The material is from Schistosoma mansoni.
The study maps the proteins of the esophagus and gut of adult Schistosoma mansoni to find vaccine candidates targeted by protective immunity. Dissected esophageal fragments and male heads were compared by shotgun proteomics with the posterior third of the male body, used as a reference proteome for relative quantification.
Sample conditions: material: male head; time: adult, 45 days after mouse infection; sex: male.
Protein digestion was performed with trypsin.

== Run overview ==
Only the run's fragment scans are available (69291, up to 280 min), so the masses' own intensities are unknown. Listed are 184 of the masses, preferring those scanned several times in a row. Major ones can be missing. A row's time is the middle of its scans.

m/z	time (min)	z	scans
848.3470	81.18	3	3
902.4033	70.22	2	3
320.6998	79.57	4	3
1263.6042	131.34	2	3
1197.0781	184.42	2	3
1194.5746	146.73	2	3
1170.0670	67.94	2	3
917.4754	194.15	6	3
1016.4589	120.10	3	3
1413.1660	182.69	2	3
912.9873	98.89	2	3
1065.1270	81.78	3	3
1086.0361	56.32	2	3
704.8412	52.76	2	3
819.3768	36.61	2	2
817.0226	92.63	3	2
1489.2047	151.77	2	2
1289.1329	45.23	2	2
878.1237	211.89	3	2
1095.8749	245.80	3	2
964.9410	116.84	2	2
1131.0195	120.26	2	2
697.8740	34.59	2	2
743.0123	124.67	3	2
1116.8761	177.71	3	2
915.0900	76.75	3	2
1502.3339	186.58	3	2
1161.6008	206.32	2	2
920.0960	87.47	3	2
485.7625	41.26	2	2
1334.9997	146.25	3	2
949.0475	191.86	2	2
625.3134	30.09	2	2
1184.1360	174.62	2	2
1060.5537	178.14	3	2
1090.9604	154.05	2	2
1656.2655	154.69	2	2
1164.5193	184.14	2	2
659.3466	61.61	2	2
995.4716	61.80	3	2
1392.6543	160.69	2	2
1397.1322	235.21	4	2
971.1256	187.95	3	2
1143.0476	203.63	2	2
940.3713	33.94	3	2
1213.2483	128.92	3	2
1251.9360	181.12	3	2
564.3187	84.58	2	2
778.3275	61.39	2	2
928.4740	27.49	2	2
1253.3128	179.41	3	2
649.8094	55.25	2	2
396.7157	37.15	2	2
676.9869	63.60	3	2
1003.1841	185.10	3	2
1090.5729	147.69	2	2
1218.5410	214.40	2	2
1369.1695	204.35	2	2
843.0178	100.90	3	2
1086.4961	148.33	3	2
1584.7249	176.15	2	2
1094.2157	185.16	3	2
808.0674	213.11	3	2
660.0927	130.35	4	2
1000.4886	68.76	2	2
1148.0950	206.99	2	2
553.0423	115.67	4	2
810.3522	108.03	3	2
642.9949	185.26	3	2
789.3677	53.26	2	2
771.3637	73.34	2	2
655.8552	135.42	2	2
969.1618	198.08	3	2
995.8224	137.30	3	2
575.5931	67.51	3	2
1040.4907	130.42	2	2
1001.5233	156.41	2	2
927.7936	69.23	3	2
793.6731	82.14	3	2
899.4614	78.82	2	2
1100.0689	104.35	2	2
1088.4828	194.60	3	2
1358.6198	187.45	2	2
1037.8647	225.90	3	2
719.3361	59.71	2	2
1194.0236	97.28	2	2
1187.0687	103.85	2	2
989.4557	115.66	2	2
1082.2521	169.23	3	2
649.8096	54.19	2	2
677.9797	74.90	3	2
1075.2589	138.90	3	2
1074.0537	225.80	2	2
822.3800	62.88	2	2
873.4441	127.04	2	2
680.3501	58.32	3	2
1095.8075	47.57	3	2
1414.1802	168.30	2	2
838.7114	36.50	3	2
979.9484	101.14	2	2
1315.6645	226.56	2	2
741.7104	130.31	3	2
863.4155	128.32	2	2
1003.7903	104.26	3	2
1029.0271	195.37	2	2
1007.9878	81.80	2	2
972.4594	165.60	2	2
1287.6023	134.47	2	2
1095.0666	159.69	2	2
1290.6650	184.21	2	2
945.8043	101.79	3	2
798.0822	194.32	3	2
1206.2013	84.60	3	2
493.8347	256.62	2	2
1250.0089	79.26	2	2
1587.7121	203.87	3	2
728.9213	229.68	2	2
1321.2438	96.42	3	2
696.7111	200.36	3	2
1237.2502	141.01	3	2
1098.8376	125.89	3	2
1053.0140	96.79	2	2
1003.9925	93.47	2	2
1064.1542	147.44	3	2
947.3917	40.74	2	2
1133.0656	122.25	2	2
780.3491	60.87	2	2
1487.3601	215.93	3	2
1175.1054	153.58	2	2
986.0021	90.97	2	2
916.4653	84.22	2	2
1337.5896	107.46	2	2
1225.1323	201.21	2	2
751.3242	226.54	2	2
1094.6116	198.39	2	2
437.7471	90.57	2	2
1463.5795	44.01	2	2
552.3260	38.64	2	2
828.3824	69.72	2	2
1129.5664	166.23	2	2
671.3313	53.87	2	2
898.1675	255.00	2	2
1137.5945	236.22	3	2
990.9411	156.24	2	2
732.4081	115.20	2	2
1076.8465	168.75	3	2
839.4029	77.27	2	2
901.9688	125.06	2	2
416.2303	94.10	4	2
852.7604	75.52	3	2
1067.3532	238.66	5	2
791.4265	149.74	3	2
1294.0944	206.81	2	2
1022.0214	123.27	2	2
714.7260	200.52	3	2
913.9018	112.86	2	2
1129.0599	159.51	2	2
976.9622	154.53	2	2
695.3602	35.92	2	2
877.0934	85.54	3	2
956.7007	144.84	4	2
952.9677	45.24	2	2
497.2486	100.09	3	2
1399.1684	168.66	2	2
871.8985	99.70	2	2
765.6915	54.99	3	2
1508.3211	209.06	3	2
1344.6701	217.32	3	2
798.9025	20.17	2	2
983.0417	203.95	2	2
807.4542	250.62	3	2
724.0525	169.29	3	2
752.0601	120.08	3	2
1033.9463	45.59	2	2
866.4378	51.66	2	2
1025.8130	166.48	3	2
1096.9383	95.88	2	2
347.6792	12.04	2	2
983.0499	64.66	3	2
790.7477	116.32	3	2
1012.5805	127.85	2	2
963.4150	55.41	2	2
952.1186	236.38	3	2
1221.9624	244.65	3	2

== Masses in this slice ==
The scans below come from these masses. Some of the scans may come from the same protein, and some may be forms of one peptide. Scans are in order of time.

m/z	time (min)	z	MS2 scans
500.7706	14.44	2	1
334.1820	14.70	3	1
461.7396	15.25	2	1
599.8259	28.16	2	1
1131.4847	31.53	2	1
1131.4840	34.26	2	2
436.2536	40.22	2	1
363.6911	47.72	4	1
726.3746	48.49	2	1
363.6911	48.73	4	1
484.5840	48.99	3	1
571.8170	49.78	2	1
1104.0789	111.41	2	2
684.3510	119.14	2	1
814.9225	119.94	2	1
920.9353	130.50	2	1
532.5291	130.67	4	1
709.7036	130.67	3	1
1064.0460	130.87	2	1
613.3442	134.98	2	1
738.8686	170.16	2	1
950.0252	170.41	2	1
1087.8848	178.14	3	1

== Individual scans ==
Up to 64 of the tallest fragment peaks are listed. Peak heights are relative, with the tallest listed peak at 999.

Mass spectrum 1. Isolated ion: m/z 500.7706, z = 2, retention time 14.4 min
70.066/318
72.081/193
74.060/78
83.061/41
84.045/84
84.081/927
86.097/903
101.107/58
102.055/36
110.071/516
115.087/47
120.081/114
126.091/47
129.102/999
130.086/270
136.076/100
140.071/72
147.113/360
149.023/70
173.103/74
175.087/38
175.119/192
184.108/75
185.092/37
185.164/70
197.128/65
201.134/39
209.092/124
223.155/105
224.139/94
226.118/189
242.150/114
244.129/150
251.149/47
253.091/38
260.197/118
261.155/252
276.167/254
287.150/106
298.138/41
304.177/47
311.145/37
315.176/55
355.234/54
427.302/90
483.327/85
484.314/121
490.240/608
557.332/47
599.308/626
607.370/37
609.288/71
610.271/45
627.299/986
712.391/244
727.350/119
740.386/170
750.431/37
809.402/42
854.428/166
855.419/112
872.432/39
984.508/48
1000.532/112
Sequence: FRADHLNK
Confidence: almost certain, 99%
Source protein: serine--tRNA ligase (G4VIZ9)
Fragment annotation:
y1: 147.11
y2: 261.16
b2: 304.18
b4: 490.24
b5: 627.30
b6: 740.39
b7: 854.43
y1-H2O: 129.10
y1-NH3: 130.09
y2-NH3: 244.13
b2-NH3: 287.15
b5-H2O: 609.29
b5-NH3: 610.27
a5: 599.31
a6: 712.39
parent: 1000.53
int HL-CO: 223.16
int HL: 251.15
int DH: 253.09
imm(K-NH3): 84.08
imm(L/I): 86.10
imm(K): 101.11
imm(H): 110.07
imm(F): 120.08

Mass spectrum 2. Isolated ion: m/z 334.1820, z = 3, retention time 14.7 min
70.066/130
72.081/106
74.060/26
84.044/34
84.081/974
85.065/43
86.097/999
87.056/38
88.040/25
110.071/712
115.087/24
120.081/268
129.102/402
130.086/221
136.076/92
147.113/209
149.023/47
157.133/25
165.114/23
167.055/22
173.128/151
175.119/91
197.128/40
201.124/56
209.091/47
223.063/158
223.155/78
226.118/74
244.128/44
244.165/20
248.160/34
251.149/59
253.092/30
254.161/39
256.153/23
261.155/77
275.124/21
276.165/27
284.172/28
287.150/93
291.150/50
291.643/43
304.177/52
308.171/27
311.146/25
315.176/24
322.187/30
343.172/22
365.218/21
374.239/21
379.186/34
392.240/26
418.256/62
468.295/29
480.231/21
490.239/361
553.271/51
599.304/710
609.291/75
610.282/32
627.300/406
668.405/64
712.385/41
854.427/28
The same neutral mass as scan 1, in a different charge state and at about the same time. Shared peaks include that scan's b2, b4, b5, b7, y1 and y2.
Sequence: FRADHLNK
Confidence: almost certain, 99%
Source protein: serine--tRNA ligase (G4VIZ9)
Fragment annotation:
y1: 147.11
y1++: 74.06
y2: 261.16
y3: 374.24
y4++: 256.15
b2: 304.18
b4: 490.24
b5: 627.30
b7: 854.43
y1-H2O: 129.10
y1-NH3: 130.09
y2-NH3: 244.13
b2-NH3: 287.15
b5-H2O: 609.29
a5: 599.30
int HL-CO: 223.16
int HL: 251.15
int DH: 253.09
int RAD: 343.17
int RADH: 480.23
imm(K-NH3): 84.08
imm(L/I): 86.10
imm(N): 87.06
imm(D): 88.04
imm(H): 110.07
imm(F): 120.08

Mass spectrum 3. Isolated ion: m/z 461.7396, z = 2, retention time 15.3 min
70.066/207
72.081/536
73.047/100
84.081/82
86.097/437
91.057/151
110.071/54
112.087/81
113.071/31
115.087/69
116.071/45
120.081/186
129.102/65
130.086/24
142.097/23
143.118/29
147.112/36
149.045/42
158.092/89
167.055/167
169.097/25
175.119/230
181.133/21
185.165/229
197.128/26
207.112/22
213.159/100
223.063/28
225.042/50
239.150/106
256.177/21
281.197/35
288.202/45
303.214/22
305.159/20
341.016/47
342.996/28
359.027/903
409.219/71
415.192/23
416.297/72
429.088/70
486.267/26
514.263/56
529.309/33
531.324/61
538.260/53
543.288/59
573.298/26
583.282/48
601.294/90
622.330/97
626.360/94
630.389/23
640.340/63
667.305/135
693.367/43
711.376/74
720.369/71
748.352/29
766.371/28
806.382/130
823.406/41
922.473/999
Sequence: VREESFR
Confidence: almost certain, 99%
Source protein: Putative transmembrane transport protein (G4V9Y3)
Fragment annotation:
y1: 175.12
y3: 409.22
y4: 538.26
y5: 667.31
y6: 823.41
b2: 256.18
b4: 514.26
b5: 601.29
y1-NH3: 158.09
y2-NH3: 305.16
y6-NH3: 806.38
b2-NH3: 239.15
b5-H2O: 583.28
a4: 486.27
a5: 573.30
parent: 922.47
int REE: 415.19
imm(V): 72.08
imm(R-NH3): 112.09
imm(F): 120.08

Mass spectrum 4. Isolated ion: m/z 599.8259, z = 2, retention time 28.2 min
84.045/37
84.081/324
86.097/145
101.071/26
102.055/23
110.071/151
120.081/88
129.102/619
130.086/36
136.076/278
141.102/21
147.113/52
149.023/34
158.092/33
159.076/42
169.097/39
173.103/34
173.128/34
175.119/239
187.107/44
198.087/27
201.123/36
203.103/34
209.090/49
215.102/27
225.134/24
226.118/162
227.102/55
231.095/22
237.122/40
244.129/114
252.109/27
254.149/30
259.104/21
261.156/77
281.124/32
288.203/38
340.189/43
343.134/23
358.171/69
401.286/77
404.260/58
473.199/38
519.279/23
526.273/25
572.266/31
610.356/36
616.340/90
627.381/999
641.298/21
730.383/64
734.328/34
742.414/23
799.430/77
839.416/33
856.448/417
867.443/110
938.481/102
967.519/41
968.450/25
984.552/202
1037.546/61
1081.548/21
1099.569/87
Sequence: VDKGGDPELIR
Confidence: almost certain, 99%
Source protein: serine--tRNA ligase (G4VIZ9)
Fragment annotation:
y1: 175.12
y2: 288.20
y3: 401.29
y5: 627.38
y6: 742.41
y7: 799.43
y8: 856.45
y9: 984.55
y10: 1099.57
b2: 215.10
b6: 572.27
y1-NH3: 158.09
y5-NH3: 610.36
y8-NH3: 839.42
y9-NH3: 967.52
a2: 187.11
int PE-H2O: 209.09
int PE: 227.10
int DK: 244.13
int PEL: 340.19
int DKGG: 358.17
imm(E-H2O): 84.05
imm(K-NH3): 84.08
imm(L/I): 86.10
imm(E): 102.06

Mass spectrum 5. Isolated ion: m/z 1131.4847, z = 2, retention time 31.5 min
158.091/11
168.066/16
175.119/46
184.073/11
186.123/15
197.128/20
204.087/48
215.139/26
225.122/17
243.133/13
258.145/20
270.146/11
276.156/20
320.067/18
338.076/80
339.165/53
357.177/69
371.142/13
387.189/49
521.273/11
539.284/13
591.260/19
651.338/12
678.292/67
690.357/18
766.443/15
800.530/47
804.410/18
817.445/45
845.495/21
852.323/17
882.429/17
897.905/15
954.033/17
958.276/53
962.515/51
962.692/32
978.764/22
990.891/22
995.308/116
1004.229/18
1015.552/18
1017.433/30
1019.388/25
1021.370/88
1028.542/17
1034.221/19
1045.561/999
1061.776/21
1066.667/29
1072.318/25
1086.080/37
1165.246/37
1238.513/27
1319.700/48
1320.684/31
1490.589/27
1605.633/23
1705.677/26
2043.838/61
Sequence: ELNVTTNHDSQTN[Deamidated]ESGEEEK
Confidence: about even, 60%
Could also be: ELNVTTNHDSQ[Deamidated]TNESGEEEK (less likely, 30%)
The peaks do not settle the modification site.
Source protein: serine--tRNA ligase (G4VIZ9)
Fragment annotation, assuming the first:
y2: 276.16
y5: 591.26
y6: 678.29
y11: 1238.51
y13: 1490.59
y15: 1705.68
b2: 243.13
b3: 357.18
y2-H2O: 258.15
y3-H2O: 387.19
b2-H2O: 225.12
b3-H2O: 339.17
b5-H2O: 539.28
a2: 215.14

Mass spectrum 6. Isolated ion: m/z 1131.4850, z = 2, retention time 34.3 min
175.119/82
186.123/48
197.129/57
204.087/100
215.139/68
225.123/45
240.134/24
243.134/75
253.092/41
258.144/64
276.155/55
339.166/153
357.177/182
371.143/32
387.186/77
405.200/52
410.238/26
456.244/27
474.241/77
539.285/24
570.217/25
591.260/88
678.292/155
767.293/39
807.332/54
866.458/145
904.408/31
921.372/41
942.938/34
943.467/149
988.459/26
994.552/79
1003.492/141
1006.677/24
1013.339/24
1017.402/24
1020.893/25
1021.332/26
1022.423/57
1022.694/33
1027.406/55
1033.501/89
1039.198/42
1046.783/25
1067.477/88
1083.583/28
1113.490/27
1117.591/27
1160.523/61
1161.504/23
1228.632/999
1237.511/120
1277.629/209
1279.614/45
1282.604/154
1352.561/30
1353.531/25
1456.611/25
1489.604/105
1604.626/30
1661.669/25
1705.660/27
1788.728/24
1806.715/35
Sequence: ELNVTTN[Deamidated]HDSQTNESGEEEK
Confidence: highly likely, 95%
Source protein: serine--tRNA ligase (G4VIZ9)
Fragment annotation:
y2: 276.16
y3: 405.20
y5: 591.26
y6: 678.29
y7: 807.33
y8: 921.37
y9: 1022.42
y11: 1237.51
y13: 1489.60
y14: 1604.63
y15: 1705.66
y16: 1806.72
b2: 243.13
b3: 357.18
b4: 456.24
y2-H2O: 258.14
y3-H2O: 387.19
y16-H2O: 1788.73
b2-H2O: 225.12
b3-H2O: 339.17
b5-H2O: 539.29
a2: 215.14

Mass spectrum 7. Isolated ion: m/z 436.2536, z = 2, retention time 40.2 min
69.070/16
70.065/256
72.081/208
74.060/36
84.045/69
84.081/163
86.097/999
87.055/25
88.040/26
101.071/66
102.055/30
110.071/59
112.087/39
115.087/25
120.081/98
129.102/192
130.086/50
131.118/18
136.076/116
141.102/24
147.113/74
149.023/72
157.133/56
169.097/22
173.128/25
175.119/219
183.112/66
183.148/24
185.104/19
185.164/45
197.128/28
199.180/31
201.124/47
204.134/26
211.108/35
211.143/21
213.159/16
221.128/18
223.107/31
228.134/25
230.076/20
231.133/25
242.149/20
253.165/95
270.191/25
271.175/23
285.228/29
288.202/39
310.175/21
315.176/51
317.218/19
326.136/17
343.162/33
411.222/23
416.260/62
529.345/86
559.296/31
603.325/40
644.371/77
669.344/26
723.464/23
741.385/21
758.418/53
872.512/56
Sequence: LNDIQLR
Confidence: almost certain, 99%
Source protein: Putative transmembrane transport protein (G4V9Y3)
Fragment annotation:
y1: 175.12
y2: 288.20
y3: 416.26
y4: 529.35
y5: 644.37
y6: 758.42
b2: 228.13
b3: 343.16
y2-H2O: 270.19
y2-NH3: 271.18
y6-NH3: 741.39
b2-NH3: 211.11
b3-NH3: 326.14
imm(Q-NH3): 84.05
imm(L/I): 86.10
imm(N): 87.06
imm(D): 88.04
imm(Q): 101.07
imm(R-NH3): 112.09

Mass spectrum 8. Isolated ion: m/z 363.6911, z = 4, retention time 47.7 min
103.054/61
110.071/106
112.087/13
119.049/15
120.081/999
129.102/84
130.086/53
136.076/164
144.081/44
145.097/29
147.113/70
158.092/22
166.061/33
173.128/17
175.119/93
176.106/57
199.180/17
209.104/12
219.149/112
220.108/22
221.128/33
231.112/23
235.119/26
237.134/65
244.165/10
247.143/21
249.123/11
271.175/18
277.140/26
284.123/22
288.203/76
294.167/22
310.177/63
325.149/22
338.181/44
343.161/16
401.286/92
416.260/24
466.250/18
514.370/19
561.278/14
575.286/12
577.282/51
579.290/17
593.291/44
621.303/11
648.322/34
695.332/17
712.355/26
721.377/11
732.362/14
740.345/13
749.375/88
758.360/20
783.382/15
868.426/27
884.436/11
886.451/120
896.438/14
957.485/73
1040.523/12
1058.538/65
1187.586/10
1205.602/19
Sequence: FVFTAHRPGEYK
Confidence: almost certain, 99%
Source protein: Putative transmembrane transport protein (G4V9Y3)
Fragment annotation:
y1: 147.11
y2: 310.18
y5: 593.29
y7: 886.45
y8: 957.49
y9: 1058.54
y10: 1205.60
b2: 247.14
y1-H2O: 129.10
y1-NH3: 130.09
y5-H2O: 575.29
y6-NH3: 732.36
y9-H2O: 1040.52
y10-H2O: 1187.59
a2: 219.15
int AH: 209.10
int FT-CO: 221.13
int FT-H2O: 231.11
int FT: 249.12
int PGE: 284.12
int HR: 294.17
int TAHR: 466.25
imm(H): 110.07
imm(R-NH3): 112.09
imm(F): 120.08
imm(Y): 136.08

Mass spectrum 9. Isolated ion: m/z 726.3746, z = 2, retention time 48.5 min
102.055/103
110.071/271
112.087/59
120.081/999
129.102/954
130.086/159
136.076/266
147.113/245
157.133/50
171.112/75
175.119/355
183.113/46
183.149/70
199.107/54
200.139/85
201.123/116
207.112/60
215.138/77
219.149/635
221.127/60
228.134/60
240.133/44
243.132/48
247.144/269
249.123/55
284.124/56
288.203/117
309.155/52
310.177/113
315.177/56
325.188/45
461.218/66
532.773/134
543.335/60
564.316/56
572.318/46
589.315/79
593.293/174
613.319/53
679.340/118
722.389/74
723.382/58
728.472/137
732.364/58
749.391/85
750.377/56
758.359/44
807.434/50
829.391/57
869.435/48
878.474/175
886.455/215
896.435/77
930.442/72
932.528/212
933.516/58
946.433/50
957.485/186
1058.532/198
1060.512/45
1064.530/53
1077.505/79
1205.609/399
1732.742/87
Same neutral mass as scan 8, at another charge. Recurring here: that scan's b2, y1, y2, y5, y7, y8, y9 and y10.
Sequence: FVFTAHRPGEYK
Confidence: almost certain, 99%
Source protein: Putative transmembrane transport protein (G4V9Y3)
Fragment annotation:
y1: 147.11
y2: 310.18
y5: 593.29
y6: 749.39
y7: 886.46
y8: 957.49
y9: 1058.53
y10: 1205.61
b2: 247.14
y1-H2O: 129.10
y1-NH3: 130.09
y6-NH3: 732.36
y7-NH3: 869.44
a2: 219.15
int FT-CO: 221.13
int FT: 249.12
int PGE: 284.12
imm(E): 102.06
imm(H): 110.07
imm(R-NH3): 112.09
imm(F): 120.08
imm(Y): 136.08

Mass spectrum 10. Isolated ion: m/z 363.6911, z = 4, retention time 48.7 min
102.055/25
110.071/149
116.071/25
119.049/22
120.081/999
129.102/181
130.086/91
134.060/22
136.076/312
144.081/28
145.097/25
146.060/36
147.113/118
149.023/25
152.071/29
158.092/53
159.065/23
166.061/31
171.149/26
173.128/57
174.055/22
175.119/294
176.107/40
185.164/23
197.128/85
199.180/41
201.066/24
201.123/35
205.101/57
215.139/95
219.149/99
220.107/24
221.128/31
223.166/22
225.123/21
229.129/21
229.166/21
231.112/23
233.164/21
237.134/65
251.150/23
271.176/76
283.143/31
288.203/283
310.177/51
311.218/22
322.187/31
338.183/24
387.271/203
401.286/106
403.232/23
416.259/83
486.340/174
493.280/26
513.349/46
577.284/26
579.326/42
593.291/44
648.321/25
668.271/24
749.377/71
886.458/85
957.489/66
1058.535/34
Same precursor as scan 8. Shared peaks include that scan's y1, y2, y5, y7, y8 and y9.
Sequence: FVFTAHRPGEYK
Confidence: almost certain, 99%
Source protein: Putative transmembrane transport protein (G4V9Y3)
Fragment annotation:
y1: 147.11
y2: 310.18
y5: 593.29
y7: 886.46
y8: 957.49
y9: 1058.54
y1-H2O: 129.10
y1-NH3: 130.09
a2: 219.15
imm(E): 102.06
imm(H): 110.07
imm(F): 120.08
imm(Y): 136.08

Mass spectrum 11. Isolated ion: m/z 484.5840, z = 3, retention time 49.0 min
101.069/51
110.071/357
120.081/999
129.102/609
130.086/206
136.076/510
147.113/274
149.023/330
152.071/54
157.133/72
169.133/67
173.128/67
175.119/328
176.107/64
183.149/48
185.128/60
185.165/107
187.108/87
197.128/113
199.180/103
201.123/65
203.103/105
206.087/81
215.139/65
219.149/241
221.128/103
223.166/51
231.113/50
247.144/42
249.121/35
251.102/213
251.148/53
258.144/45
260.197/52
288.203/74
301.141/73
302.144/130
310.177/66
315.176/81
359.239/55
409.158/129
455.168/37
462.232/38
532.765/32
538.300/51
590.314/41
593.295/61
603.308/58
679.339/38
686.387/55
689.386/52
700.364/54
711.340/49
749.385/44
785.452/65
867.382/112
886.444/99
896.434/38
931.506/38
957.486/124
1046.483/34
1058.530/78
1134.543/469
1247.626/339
The same neutral mass as scan 9, at another charge. The peaks in common include that scan's b2, y1, y2, y5, y6, y7, y8 and y9.
Sequence: FVFTAHRPGEYK
Confidence: almost certain, 99%
Source protein: Putative transmembrane transport protein (G4V9Y3)
Fragment annotation:
y1: 147.11
y2: 310.18
y5: 593.30
y6: 749.39
y7: 886.44
y8: 957.49
y9: 1058.53
y10++: 603.31
b2: 247.14
y1-H2O: 129.10
y1-NH3: 130.09
a2: 219.15
imm(H): 110.07
imm(F): 120.08
imm(Y): 136.08

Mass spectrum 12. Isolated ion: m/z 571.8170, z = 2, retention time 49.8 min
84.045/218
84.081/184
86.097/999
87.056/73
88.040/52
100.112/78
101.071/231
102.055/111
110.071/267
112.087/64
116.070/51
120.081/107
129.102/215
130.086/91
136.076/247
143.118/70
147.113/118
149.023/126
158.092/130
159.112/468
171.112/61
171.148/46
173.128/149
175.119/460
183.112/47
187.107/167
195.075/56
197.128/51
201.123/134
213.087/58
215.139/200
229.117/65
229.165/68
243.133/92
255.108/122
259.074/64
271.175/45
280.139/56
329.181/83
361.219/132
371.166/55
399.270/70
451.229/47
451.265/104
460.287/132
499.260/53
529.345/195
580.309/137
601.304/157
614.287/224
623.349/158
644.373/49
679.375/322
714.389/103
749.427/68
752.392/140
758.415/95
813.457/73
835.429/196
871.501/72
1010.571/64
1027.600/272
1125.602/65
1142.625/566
Against scan 7, this peptide measures about 271.13 Da heavier. Recurring here: scan 7's y1, y4, y5 and y6. Shifted by that mass: that scan's b2 to 499.26 (b4 here), b3 to 614.29 (b5 here).
Sequence: DRLNDIQLR
Confidence: almost certain, 99%
Source protein: Putative transmembrane transport protein (G4V9Y3)
Fragment annotation:
y1: 175.12
y4: 529.35
y5: 644.37
y6: 758.42
y7: 871.50
y8: 1027.60
b4: 499.26
b5: 614.29
y1-NH3: 158.09
y2-NH3: 271.18
y8-NH3: 1010.57
b2-NH3: 255.11
a1: 88.04
parent: 1142.63
imm(Q-NH3): 84.05
imm(L/I): 86.10
imm(N): 87.06
imm(Q): 101.07
imm(R-NH3): 112.09

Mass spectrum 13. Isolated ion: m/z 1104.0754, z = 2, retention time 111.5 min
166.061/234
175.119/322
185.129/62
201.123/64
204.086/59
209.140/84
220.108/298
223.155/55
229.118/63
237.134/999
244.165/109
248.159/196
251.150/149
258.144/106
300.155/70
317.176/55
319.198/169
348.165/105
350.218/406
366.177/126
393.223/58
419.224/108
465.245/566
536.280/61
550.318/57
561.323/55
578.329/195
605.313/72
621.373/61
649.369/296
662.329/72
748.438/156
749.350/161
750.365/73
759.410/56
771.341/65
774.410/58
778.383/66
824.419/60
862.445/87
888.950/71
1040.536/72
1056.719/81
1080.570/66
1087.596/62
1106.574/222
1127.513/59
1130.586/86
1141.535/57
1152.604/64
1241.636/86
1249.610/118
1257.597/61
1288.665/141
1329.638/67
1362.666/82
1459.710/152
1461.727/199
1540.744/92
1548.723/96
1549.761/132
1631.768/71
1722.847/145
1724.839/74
Sequence: VHLDIAVGDHALNYQEIATK
Confidence: highly likely, 90%
Source protein: Putative transmembrane transport protein (G4V9Y3)
Fragment annotation:
y2: 248.16
y3: 319.20
y5: 561.32
y13: 1459.71
b2: 237.13
b3: 350.22
b4: 465.25
b5: 578.33
b6: 649.37
b7: 748.44
a2: 209.14
a6: 621.37
int DIA: 300.16
int HLD: 366.18

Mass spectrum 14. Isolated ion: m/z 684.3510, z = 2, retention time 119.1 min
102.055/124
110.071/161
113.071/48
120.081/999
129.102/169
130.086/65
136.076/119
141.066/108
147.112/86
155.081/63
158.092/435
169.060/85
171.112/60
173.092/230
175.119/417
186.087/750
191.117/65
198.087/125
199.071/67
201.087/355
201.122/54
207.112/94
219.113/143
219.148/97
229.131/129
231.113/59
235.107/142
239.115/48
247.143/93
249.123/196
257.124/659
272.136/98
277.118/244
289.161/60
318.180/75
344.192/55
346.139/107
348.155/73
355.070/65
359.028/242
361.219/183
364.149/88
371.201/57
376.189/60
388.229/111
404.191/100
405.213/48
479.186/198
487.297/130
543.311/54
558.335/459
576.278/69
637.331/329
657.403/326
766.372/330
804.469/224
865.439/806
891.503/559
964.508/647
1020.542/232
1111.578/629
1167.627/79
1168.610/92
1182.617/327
Sequence: NAAFVVEFESVR
Confidence: highly likely, 90%
Could also be: AEFESFVAVVNR (less likely, 5%)
Another sequence also explains some of the peaks.
Source protein: serine--tRNA ligase (G4VIZ9)
Fragment annotation, assuming the first:
y1: 175.12
y3: 361.22
y5: 637.33
y6: 766.37
y7: 865.44
y8: 964.51
y9: 1111.58
y10: 1182.62
b2: 186.09
b3: 257.12
b4: 404.19
y3-NH3: 344.19
b2-NH3: 169.06
b3-H2O: 239.12
a2: 158.09
a3: 229.13
int AF-CO: 191.12
int AF: 219.11
int FV-CO: 219.15
int FV: 247.14
int EF-CO: 249.12
int EF: 277.12
int AFV: 318.18
int FES-H2O: 346.14
int FES: 364.15
int VEF: 376.19
imm(E): 102.06
imm(F): 120.08

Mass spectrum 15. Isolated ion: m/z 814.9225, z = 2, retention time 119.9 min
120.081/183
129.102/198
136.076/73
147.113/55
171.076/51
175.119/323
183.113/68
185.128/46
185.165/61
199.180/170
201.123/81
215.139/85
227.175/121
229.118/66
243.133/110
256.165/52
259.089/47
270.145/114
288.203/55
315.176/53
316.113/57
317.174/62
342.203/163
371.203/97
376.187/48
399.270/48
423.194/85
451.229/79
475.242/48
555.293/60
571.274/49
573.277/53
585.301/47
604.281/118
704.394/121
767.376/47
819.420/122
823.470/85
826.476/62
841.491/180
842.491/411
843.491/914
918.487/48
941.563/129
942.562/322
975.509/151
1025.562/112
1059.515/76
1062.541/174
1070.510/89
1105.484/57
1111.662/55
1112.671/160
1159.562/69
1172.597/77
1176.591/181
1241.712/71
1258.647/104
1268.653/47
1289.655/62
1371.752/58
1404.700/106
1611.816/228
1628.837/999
Sequence: RVDLLLEADENWR
Confidence: highly likely, 90%
Source protein: serine--tRNA ligase (G4VIZ9)
Fragment annotation:
y1: 175.12
y3: 475.24
y4: 604.28
y9++: 573.28
y10: 1258.65
b3: 371.20
b9: 1025.56
b11: 1268.65
parent: 1628.84

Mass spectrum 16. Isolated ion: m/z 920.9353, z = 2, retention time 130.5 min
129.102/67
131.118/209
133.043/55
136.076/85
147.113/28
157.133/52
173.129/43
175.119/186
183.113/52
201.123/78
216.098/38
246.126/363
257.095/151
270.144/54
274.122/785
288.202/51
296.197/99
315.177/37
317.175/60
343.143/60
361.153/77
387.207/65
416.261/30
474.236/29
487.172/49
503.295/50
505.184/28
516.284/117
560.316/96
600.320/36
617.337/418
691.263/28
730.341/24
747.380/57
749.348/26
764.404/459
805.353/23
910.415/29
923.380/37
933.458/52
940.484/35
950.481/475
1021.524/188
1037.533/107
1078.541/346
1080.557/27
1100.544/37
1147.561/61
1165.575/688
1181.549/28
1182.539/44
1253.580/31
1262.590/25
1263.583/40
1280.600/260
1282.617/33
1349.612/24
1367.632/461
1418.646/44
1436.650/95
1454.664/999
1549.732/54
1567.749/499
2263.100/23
Sequence: IC[Carbamidomethyl]ISSDSGAWFGGSQLR
Confidence: almost certain, 99%
Source protein: Putative transmembrane transport protein (G4V9Y3)
Fragment annotation:
y1: 175.12
y2: 288.20
y3: 416.26
y4: 503.30
y5: 560.32
y6: 617.34
y7: 764.40
y8: 950.48
y9: 1021.52
y10: 1078.54
y11: 1165.58
y12: 1280.60
y13: 1367.63
y14: 1454.66
y15: 1567.75
b2: 274.12
b3: 387.21
b4: 474.24
y7-NH3: 747.38
y8-NH3: 933.46
y11-H2O: 1147.56
y12-H2O: 1262.59
y12-NH3: 1263.58
y13-H2O: 1349.61
y14-H2O: 1436.65
y15-H2O: 1549.73
a2: 246.13
int IS-CO: 173.13
int IS-H2O: 183.11
int IS: 201.12
int SQ: 216.10
int C[Carbamidomethyl]IS-H2O: 343.14
int C[Carbamidomethyl]IS: 361.15
imm(C(cam)): 133.04

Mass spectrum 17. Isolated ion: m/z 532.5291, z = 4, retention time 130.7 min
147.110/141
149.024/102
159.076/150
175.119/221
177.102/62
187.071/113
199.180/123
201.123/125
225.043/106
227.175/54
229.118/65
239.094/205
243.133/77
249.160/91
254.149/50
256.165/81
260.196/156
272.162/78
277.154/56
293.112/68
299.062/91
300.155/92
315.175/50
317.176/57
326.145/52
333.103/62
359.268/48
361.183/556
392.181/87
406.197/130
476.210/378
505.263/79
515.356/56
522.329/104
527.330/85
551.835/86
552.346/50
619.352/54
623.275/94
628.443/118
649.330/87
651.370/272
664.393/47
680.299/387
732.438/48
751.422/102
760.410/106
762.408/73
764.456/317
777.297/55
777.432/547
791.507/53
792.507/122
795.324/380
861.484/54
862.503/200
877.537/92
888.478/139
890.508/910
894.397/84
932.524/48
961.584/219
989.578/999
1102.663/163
Sequence: KPLSHVDLVIMVDGFDGER
Confidence: almost certain, 99%
Source protein: serine--tRNA ligase (G4VIZ9)
Fragment annotation:
y1: 175.12
y3: 361.18
y4: 476.21
y5: 623.28
y6: 680.30
y7: 795.32
y8: 894.40
b7: 777.43
b8: 890.51
b9: 989.58
b10: 1102.66
b10++: 551.84
a9: 961.58
int GE-CO: 159.08
int GE: 187.07
int LS: 201.12
int DL: 229.12
int PLSHVD: 649.33

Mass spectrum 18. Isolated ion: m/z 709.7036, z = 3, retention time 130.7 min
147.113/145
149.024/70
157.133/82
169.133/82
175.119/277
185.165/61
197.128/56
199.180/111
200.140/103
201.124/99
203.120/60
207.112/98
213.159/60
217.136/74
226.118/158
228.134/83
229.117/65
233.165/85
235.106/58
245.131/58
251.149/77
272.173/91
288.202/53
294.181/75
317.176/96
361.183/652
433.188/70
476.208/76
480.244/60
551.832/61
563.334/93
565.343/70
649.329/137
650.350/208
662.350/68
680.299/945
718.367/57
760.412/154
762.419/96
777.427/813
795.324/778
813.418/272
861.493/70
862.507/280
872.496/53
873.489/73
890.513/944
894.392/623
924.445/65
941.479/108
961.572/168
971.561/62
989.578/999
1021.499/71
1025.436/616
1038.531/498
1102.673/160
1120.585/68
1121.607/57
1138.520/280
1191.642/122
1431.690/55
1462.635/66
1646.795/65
Same neutral mass as scan 17, at another charge and at about the same time. Recurring here: that scan's b10, b10++, y1, y3, y4, y6, y7 and y8.
Sequence: KPLSHVDLVIMVDGFDGER
Confidence: almost certain, 99%
Source protein: serine--tRNA ligase (G4VIZ9)
Fragment annotation:
y1: 175.12
y3: 361.18
y4: 476.21
y6: 680.30
y7: 795.32
y8: 894.39
y9: 1025.44
y10: 1138.52
b5: 563.33
b7: 777.43
b8: 890.51
b9: 989.58
b10: 1102.67
b10++: 551.83
b7-NH3: 760.41
b8-H2O: 872.50
b8-NH3: 873.49
b9-H2O: 971.56
int LV-CO: 185.17
int LS: 201.12
int LV: 213.16
int IM-CO: 217.14
int DL: 229.12
int IM: 245.13
int PLSHVD: 649.33

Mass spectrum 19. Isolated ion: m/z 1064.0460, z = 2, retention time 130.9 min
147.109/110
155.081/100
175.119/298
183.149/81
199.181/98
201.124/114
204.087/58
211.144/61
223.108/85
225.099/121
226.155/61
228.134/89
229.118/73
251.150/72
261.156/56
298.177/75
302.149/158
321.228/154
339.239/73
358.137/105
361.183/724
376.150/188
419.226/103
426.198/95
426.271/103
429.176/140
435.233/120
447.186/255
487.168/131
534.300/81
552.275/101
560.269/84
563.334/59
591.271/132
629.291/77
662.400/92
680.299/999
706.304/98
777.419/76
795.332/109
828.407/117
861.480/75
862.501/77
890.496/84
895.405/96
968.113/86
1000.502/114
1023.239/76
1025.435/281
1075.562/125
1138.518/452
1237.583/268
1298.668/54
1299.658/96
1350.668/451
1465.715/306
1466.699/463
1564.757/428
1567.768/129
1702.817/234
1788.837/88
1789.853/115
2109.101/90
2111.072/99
Same neutral mass as scan 17, in a different charge state and at about the same time. The peaks in common include scan 17's b7, b8, y1, y3, y6 and y7.
Sequence: KPLSHVDLVIMVDGFDGER
Confidence: almost certain, 99%
Source protein: serine--tRNA ligase (G4VIZ9)
Fragment annotation:
y1: 175.12
y3: 361.18
y6: 680.30
y7: 795.33
y9: 1025.44
y10: 1138.52
y11: 1237.58
y12: 1350.67
y13: 1465.72
y14: 1564.76
y16: 1788.84
b2: 226.16
b3: 339.24
b4: 426.27
b5: 563.33
b6: 662.40
b7: 777.42
b8: 890.50
b3-H2O: 321.23
int PL-CO: 183.15
int LS: 201.12
int PL: 211.14
int SH: 225.10
int DL: 229.12
int PLS: 298.18
int PLSH: 435.23
int PLSHV: 534.30
y16 M+1: 1789.85

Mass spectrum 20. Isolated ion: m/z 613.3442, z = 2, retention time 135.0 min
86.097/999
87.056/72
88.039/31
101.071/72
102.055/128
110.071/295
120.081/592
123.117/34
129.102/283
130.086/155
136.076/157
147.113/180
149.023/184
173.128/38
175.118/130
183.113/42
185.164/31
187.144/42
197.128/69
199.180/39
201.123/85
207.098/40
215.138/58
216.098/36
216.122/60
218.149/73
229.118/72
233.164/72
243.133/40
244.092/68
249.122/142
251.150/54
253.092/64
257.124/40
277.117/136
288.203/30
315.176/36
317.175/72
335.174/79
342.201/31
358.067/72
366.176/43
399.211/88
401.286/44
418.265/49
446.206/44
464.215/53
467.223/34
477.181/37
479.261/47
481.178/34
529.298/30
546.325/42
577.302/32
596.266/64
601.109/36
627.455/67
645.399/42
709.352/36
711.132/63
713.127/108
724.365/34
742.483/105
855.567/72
Sequence: [Gln->pyro-Glu]-QLLDQVQSIAK
Confidence: almost certain, 99%
Source protein: Putative transmembrane transport protein (G4V9Y3)
Fragment annotation:
y1: 147.11
y2: 218.15
y4: 418.27
y5: 546.33
y6: 645.40
y1-H2O: 129.10
y1-NH3: 130.09
y2-NH3: 201.12
y5-NH3: 529.30
a2: 197.13
int LLD: 342.20
imm(L/I): 86.10
imm(D): 88.04
imm(Q): 101.07

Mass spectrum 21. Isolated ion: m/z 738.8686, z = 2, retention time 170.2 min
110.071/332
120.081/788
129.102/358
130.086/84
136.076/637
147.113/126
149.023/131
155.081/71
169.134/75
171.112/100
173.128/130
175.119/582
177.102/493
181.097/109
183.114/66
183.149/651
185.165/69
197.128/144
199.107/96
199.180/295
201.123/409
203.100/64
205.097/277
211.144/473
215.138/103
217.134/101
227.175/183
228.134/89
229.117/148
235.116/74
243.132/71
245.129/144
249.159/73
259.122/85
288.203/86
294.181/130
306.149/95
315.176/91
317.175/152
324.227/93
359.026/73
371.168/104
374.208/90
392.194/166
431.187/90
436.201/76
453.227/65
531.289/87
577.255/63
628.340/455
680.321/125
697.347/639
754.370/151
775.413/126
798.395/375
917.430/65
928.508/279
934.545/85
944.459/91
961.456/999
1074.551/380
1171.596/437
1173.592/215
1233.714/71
Sequence: GFTPLYTPFFMR
Confidence: almost certain, 99%
Source protein: serine--tRNA ligase (G4VIZ9)
Fragment annotation:
y1: 175.12
y3: 453.23
y5: 697.35
y6: 798.40
y7: 961.46
y8: 1074.55
b2: 205.10
y3-NH3: 436.20
y5-NH3: 680.32
a2: 177.10
int TP-CO: 171.11
int TP-H2O: 181.10
int PL-CO: 183.15
int TP: 199.11
int PL: 211.14
int PF-CO: 217.13
int PF: 245.13
int PLY: 374.21
int PFF: 392.19
imm(F): 120.08
imm(Y): 136.08

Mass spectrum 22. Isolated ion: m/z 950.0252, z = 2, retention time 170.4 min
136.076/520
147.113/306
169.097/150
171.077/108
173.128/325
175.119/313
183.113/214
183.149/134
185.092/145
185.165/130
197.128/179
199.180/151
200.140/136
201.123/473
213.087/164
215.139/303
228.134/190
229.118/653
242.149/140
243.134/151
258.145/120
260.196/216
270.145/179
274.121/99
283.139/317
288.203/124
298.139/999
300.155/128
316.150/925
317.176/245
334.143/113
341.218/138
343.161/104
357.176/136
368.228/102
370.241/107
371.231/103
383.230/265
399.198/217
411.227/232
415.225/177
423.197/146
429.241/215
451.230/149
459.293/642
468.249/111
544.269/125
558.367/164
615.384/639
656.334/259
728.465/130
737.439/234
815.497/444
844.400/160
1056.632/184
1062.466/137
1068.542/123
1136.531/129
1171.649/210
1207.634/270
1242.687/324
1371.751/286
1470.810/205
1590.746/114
Sequence: LDSLVEADLQSLGVAQLK
Confidence: almost certain, 99%
Source protein: serine--tRNA ligase (G4VIZ9)
Fragment annotation:
y1: 147.11
y2: 260.20
y4: 459.29
y5: 558.37
y6: 615.38
y7: 728.47
y8: 815.50
y10: 1056.63
y11: 1171.65
y12: 1242.69
y13: 1371.75
y14: 1470.81
b2: 229.12
b3: 316.15
b4: 429.24
y3-H2O: 370.24
y3-NH3: 371.23
b3-H2O: 298.14
b4-H2O: 411.23
a2: 201.12
int GVA: 228.13
int LQ: 242.15
int SLG: 258.15
int VEA: 300.16
int LGVA: 341.22
int DLQ: 357.18

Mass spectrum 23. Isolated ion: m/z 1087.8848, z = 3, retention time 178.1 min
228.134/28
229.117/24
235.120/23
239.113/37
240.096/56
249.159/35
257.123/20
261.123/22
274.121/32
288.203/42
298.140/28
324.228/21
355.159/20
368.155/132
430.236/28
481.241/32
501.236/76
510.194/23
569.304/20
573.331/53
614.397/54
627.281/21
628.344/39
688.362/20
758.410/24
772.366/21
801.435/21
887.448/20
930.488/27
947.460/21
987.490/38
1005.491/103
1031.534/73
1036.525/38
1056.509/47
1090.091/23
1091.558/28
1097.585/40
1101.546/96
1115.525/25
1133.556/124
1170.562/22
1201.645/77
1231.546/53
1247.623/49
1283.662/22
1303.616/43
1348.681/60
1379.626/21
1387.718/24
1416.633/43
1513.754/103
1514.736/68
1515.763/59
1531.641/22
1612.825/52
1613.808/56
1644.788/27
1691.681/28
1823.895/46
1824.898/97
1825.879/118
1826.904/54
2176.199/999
Sequence: QQQLYEIGNLLHPDVPISN[Deamidated]NEEDNLVIR
Confidence: highly likely, 85%
Could also be: none of these (less likely, 15%)
Source protein: serine--tRNA ligase (G4VIZ9)
Fragment annotation:
y2: 288.20
y5: 614.40
y9: 1101.55
y11: 1303.62
y13: 1513.75
y14: 1612.83
y16: 1824.90
b2: 257.12
b2-H2O: 239.11
b2-NH3: 240.10
b3-NH3: 368.16
b4-NH3: 481.24
b6-H2O: 772.37
b9-H2O: 1056.51
b10-NH3: 1170.56
b11-NH3: 1283.66

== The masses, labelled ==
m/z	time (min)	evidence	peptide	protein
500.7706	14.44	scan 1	FRADHLNK	serine--tRNA ligase (G4VIZ9)
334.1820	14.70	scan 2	FRADHLNK	serine--tRNA ligase (G4VIZ9)
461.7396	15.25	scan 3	VREESFR	Putative transmembrane transport protein (G4V9Y3)
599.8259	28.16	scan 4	VDKGGDPELIR	serine--tRNA ligase (G4VIZ9)
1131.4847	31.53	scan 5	ELNVTTNHDSQTN[Deamidated]ESGEEEK (site uncertain)	serine--tRNA ligase (G4VIZ9)
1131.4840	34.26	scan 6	ELNVTTN[Deamidated]HDSQTNESGEEEK	serine--tRNA ligase (G4VIZ9)
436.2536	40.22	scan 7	LNDIQLR	Putative transmembrane transport protein (G4V9Y3)
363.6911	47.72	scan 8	FVFTAHRPGEYK	Putative transmembrane transport protein (G4V9Y3)
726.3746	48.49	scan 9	FVFTAHRPGEYK	Putative transmembrane transport protein (G4V9Y3)
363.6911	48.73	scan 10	FVFTAHRPGEYK	Putative transmembrane transport protein (G4V9Y3)
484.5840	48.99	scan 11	FVFTAHRPGEYK	Putative transmembrane transport protein (G4V9Y3)
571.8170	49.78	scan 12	DRLNDIQLR	Putative transmembrane transport protein (G4V9Y3)
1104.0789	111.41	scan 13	VHLDIAVGDHALNYQEIATK	Putative transmembrane transport protein (G4V9Y3)
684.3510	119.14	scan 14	NAAFVVEFESVR	serine--tRNA ligase (G4VIZ9)
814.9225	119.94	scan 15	RVDLLLEADENWR	serine--tRNA ligase (G4VIZ9)
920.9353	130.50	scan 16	IC[Carbamidomethyl]ISSDSGAWFGGSQLR	Putative transmembrane transport protein (G4V9Y3)
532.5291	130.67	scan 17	KPLSHVDLVIMVDGFDGER	serine--tRNA ligase (G4VIZ9)
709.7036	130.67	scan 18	KPLSHVDLVIMVDGFDGER	serine--tRNA ligase (G4VIZ9)
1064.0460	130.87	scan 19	KPLSHVDLVIMVDGFDGER	serine--tRNA ligase (G4VIZ9)
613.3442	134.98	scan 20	[Gln->pyro-Glu]-QLLDQVQSIAK	Putative transmembrane transport protein (G4V9Y3)
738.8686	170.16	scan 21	GFTPLYTPFFMR	serine--tRNA ligase (G4VIZ9)
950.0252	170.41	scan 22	LDSLVEADLQSLGVAQLK	serine--tRNA ligase (G4VIZ9)
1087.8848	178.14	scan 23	QQQLYEIGNLLHPDVPISN[Deamidated]NEEDNLVIR	serine--tRNA ligase (G4VIZ9)

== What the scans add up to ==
- Scans 1, 2, 4, 5, 6, 14, 15, 17, 18, 19, 21, 22 and 23: 9 peptides of serine--tRNA ligase (G4VIZ9). These scans cover residues 10-20, 32-44, 48-55, 89-106, 119-158, 167-185, 220-231 and 256-275 of its 619 residues.
- Scans 3, 7, 8, 9, 10, 11, 12, 13, 16 and 20: 7 peptides of Putative transmembrane transport protein (G4V9Y3). These scans cover residues 86-143, 146-156 and 163-169 of its 211 residues.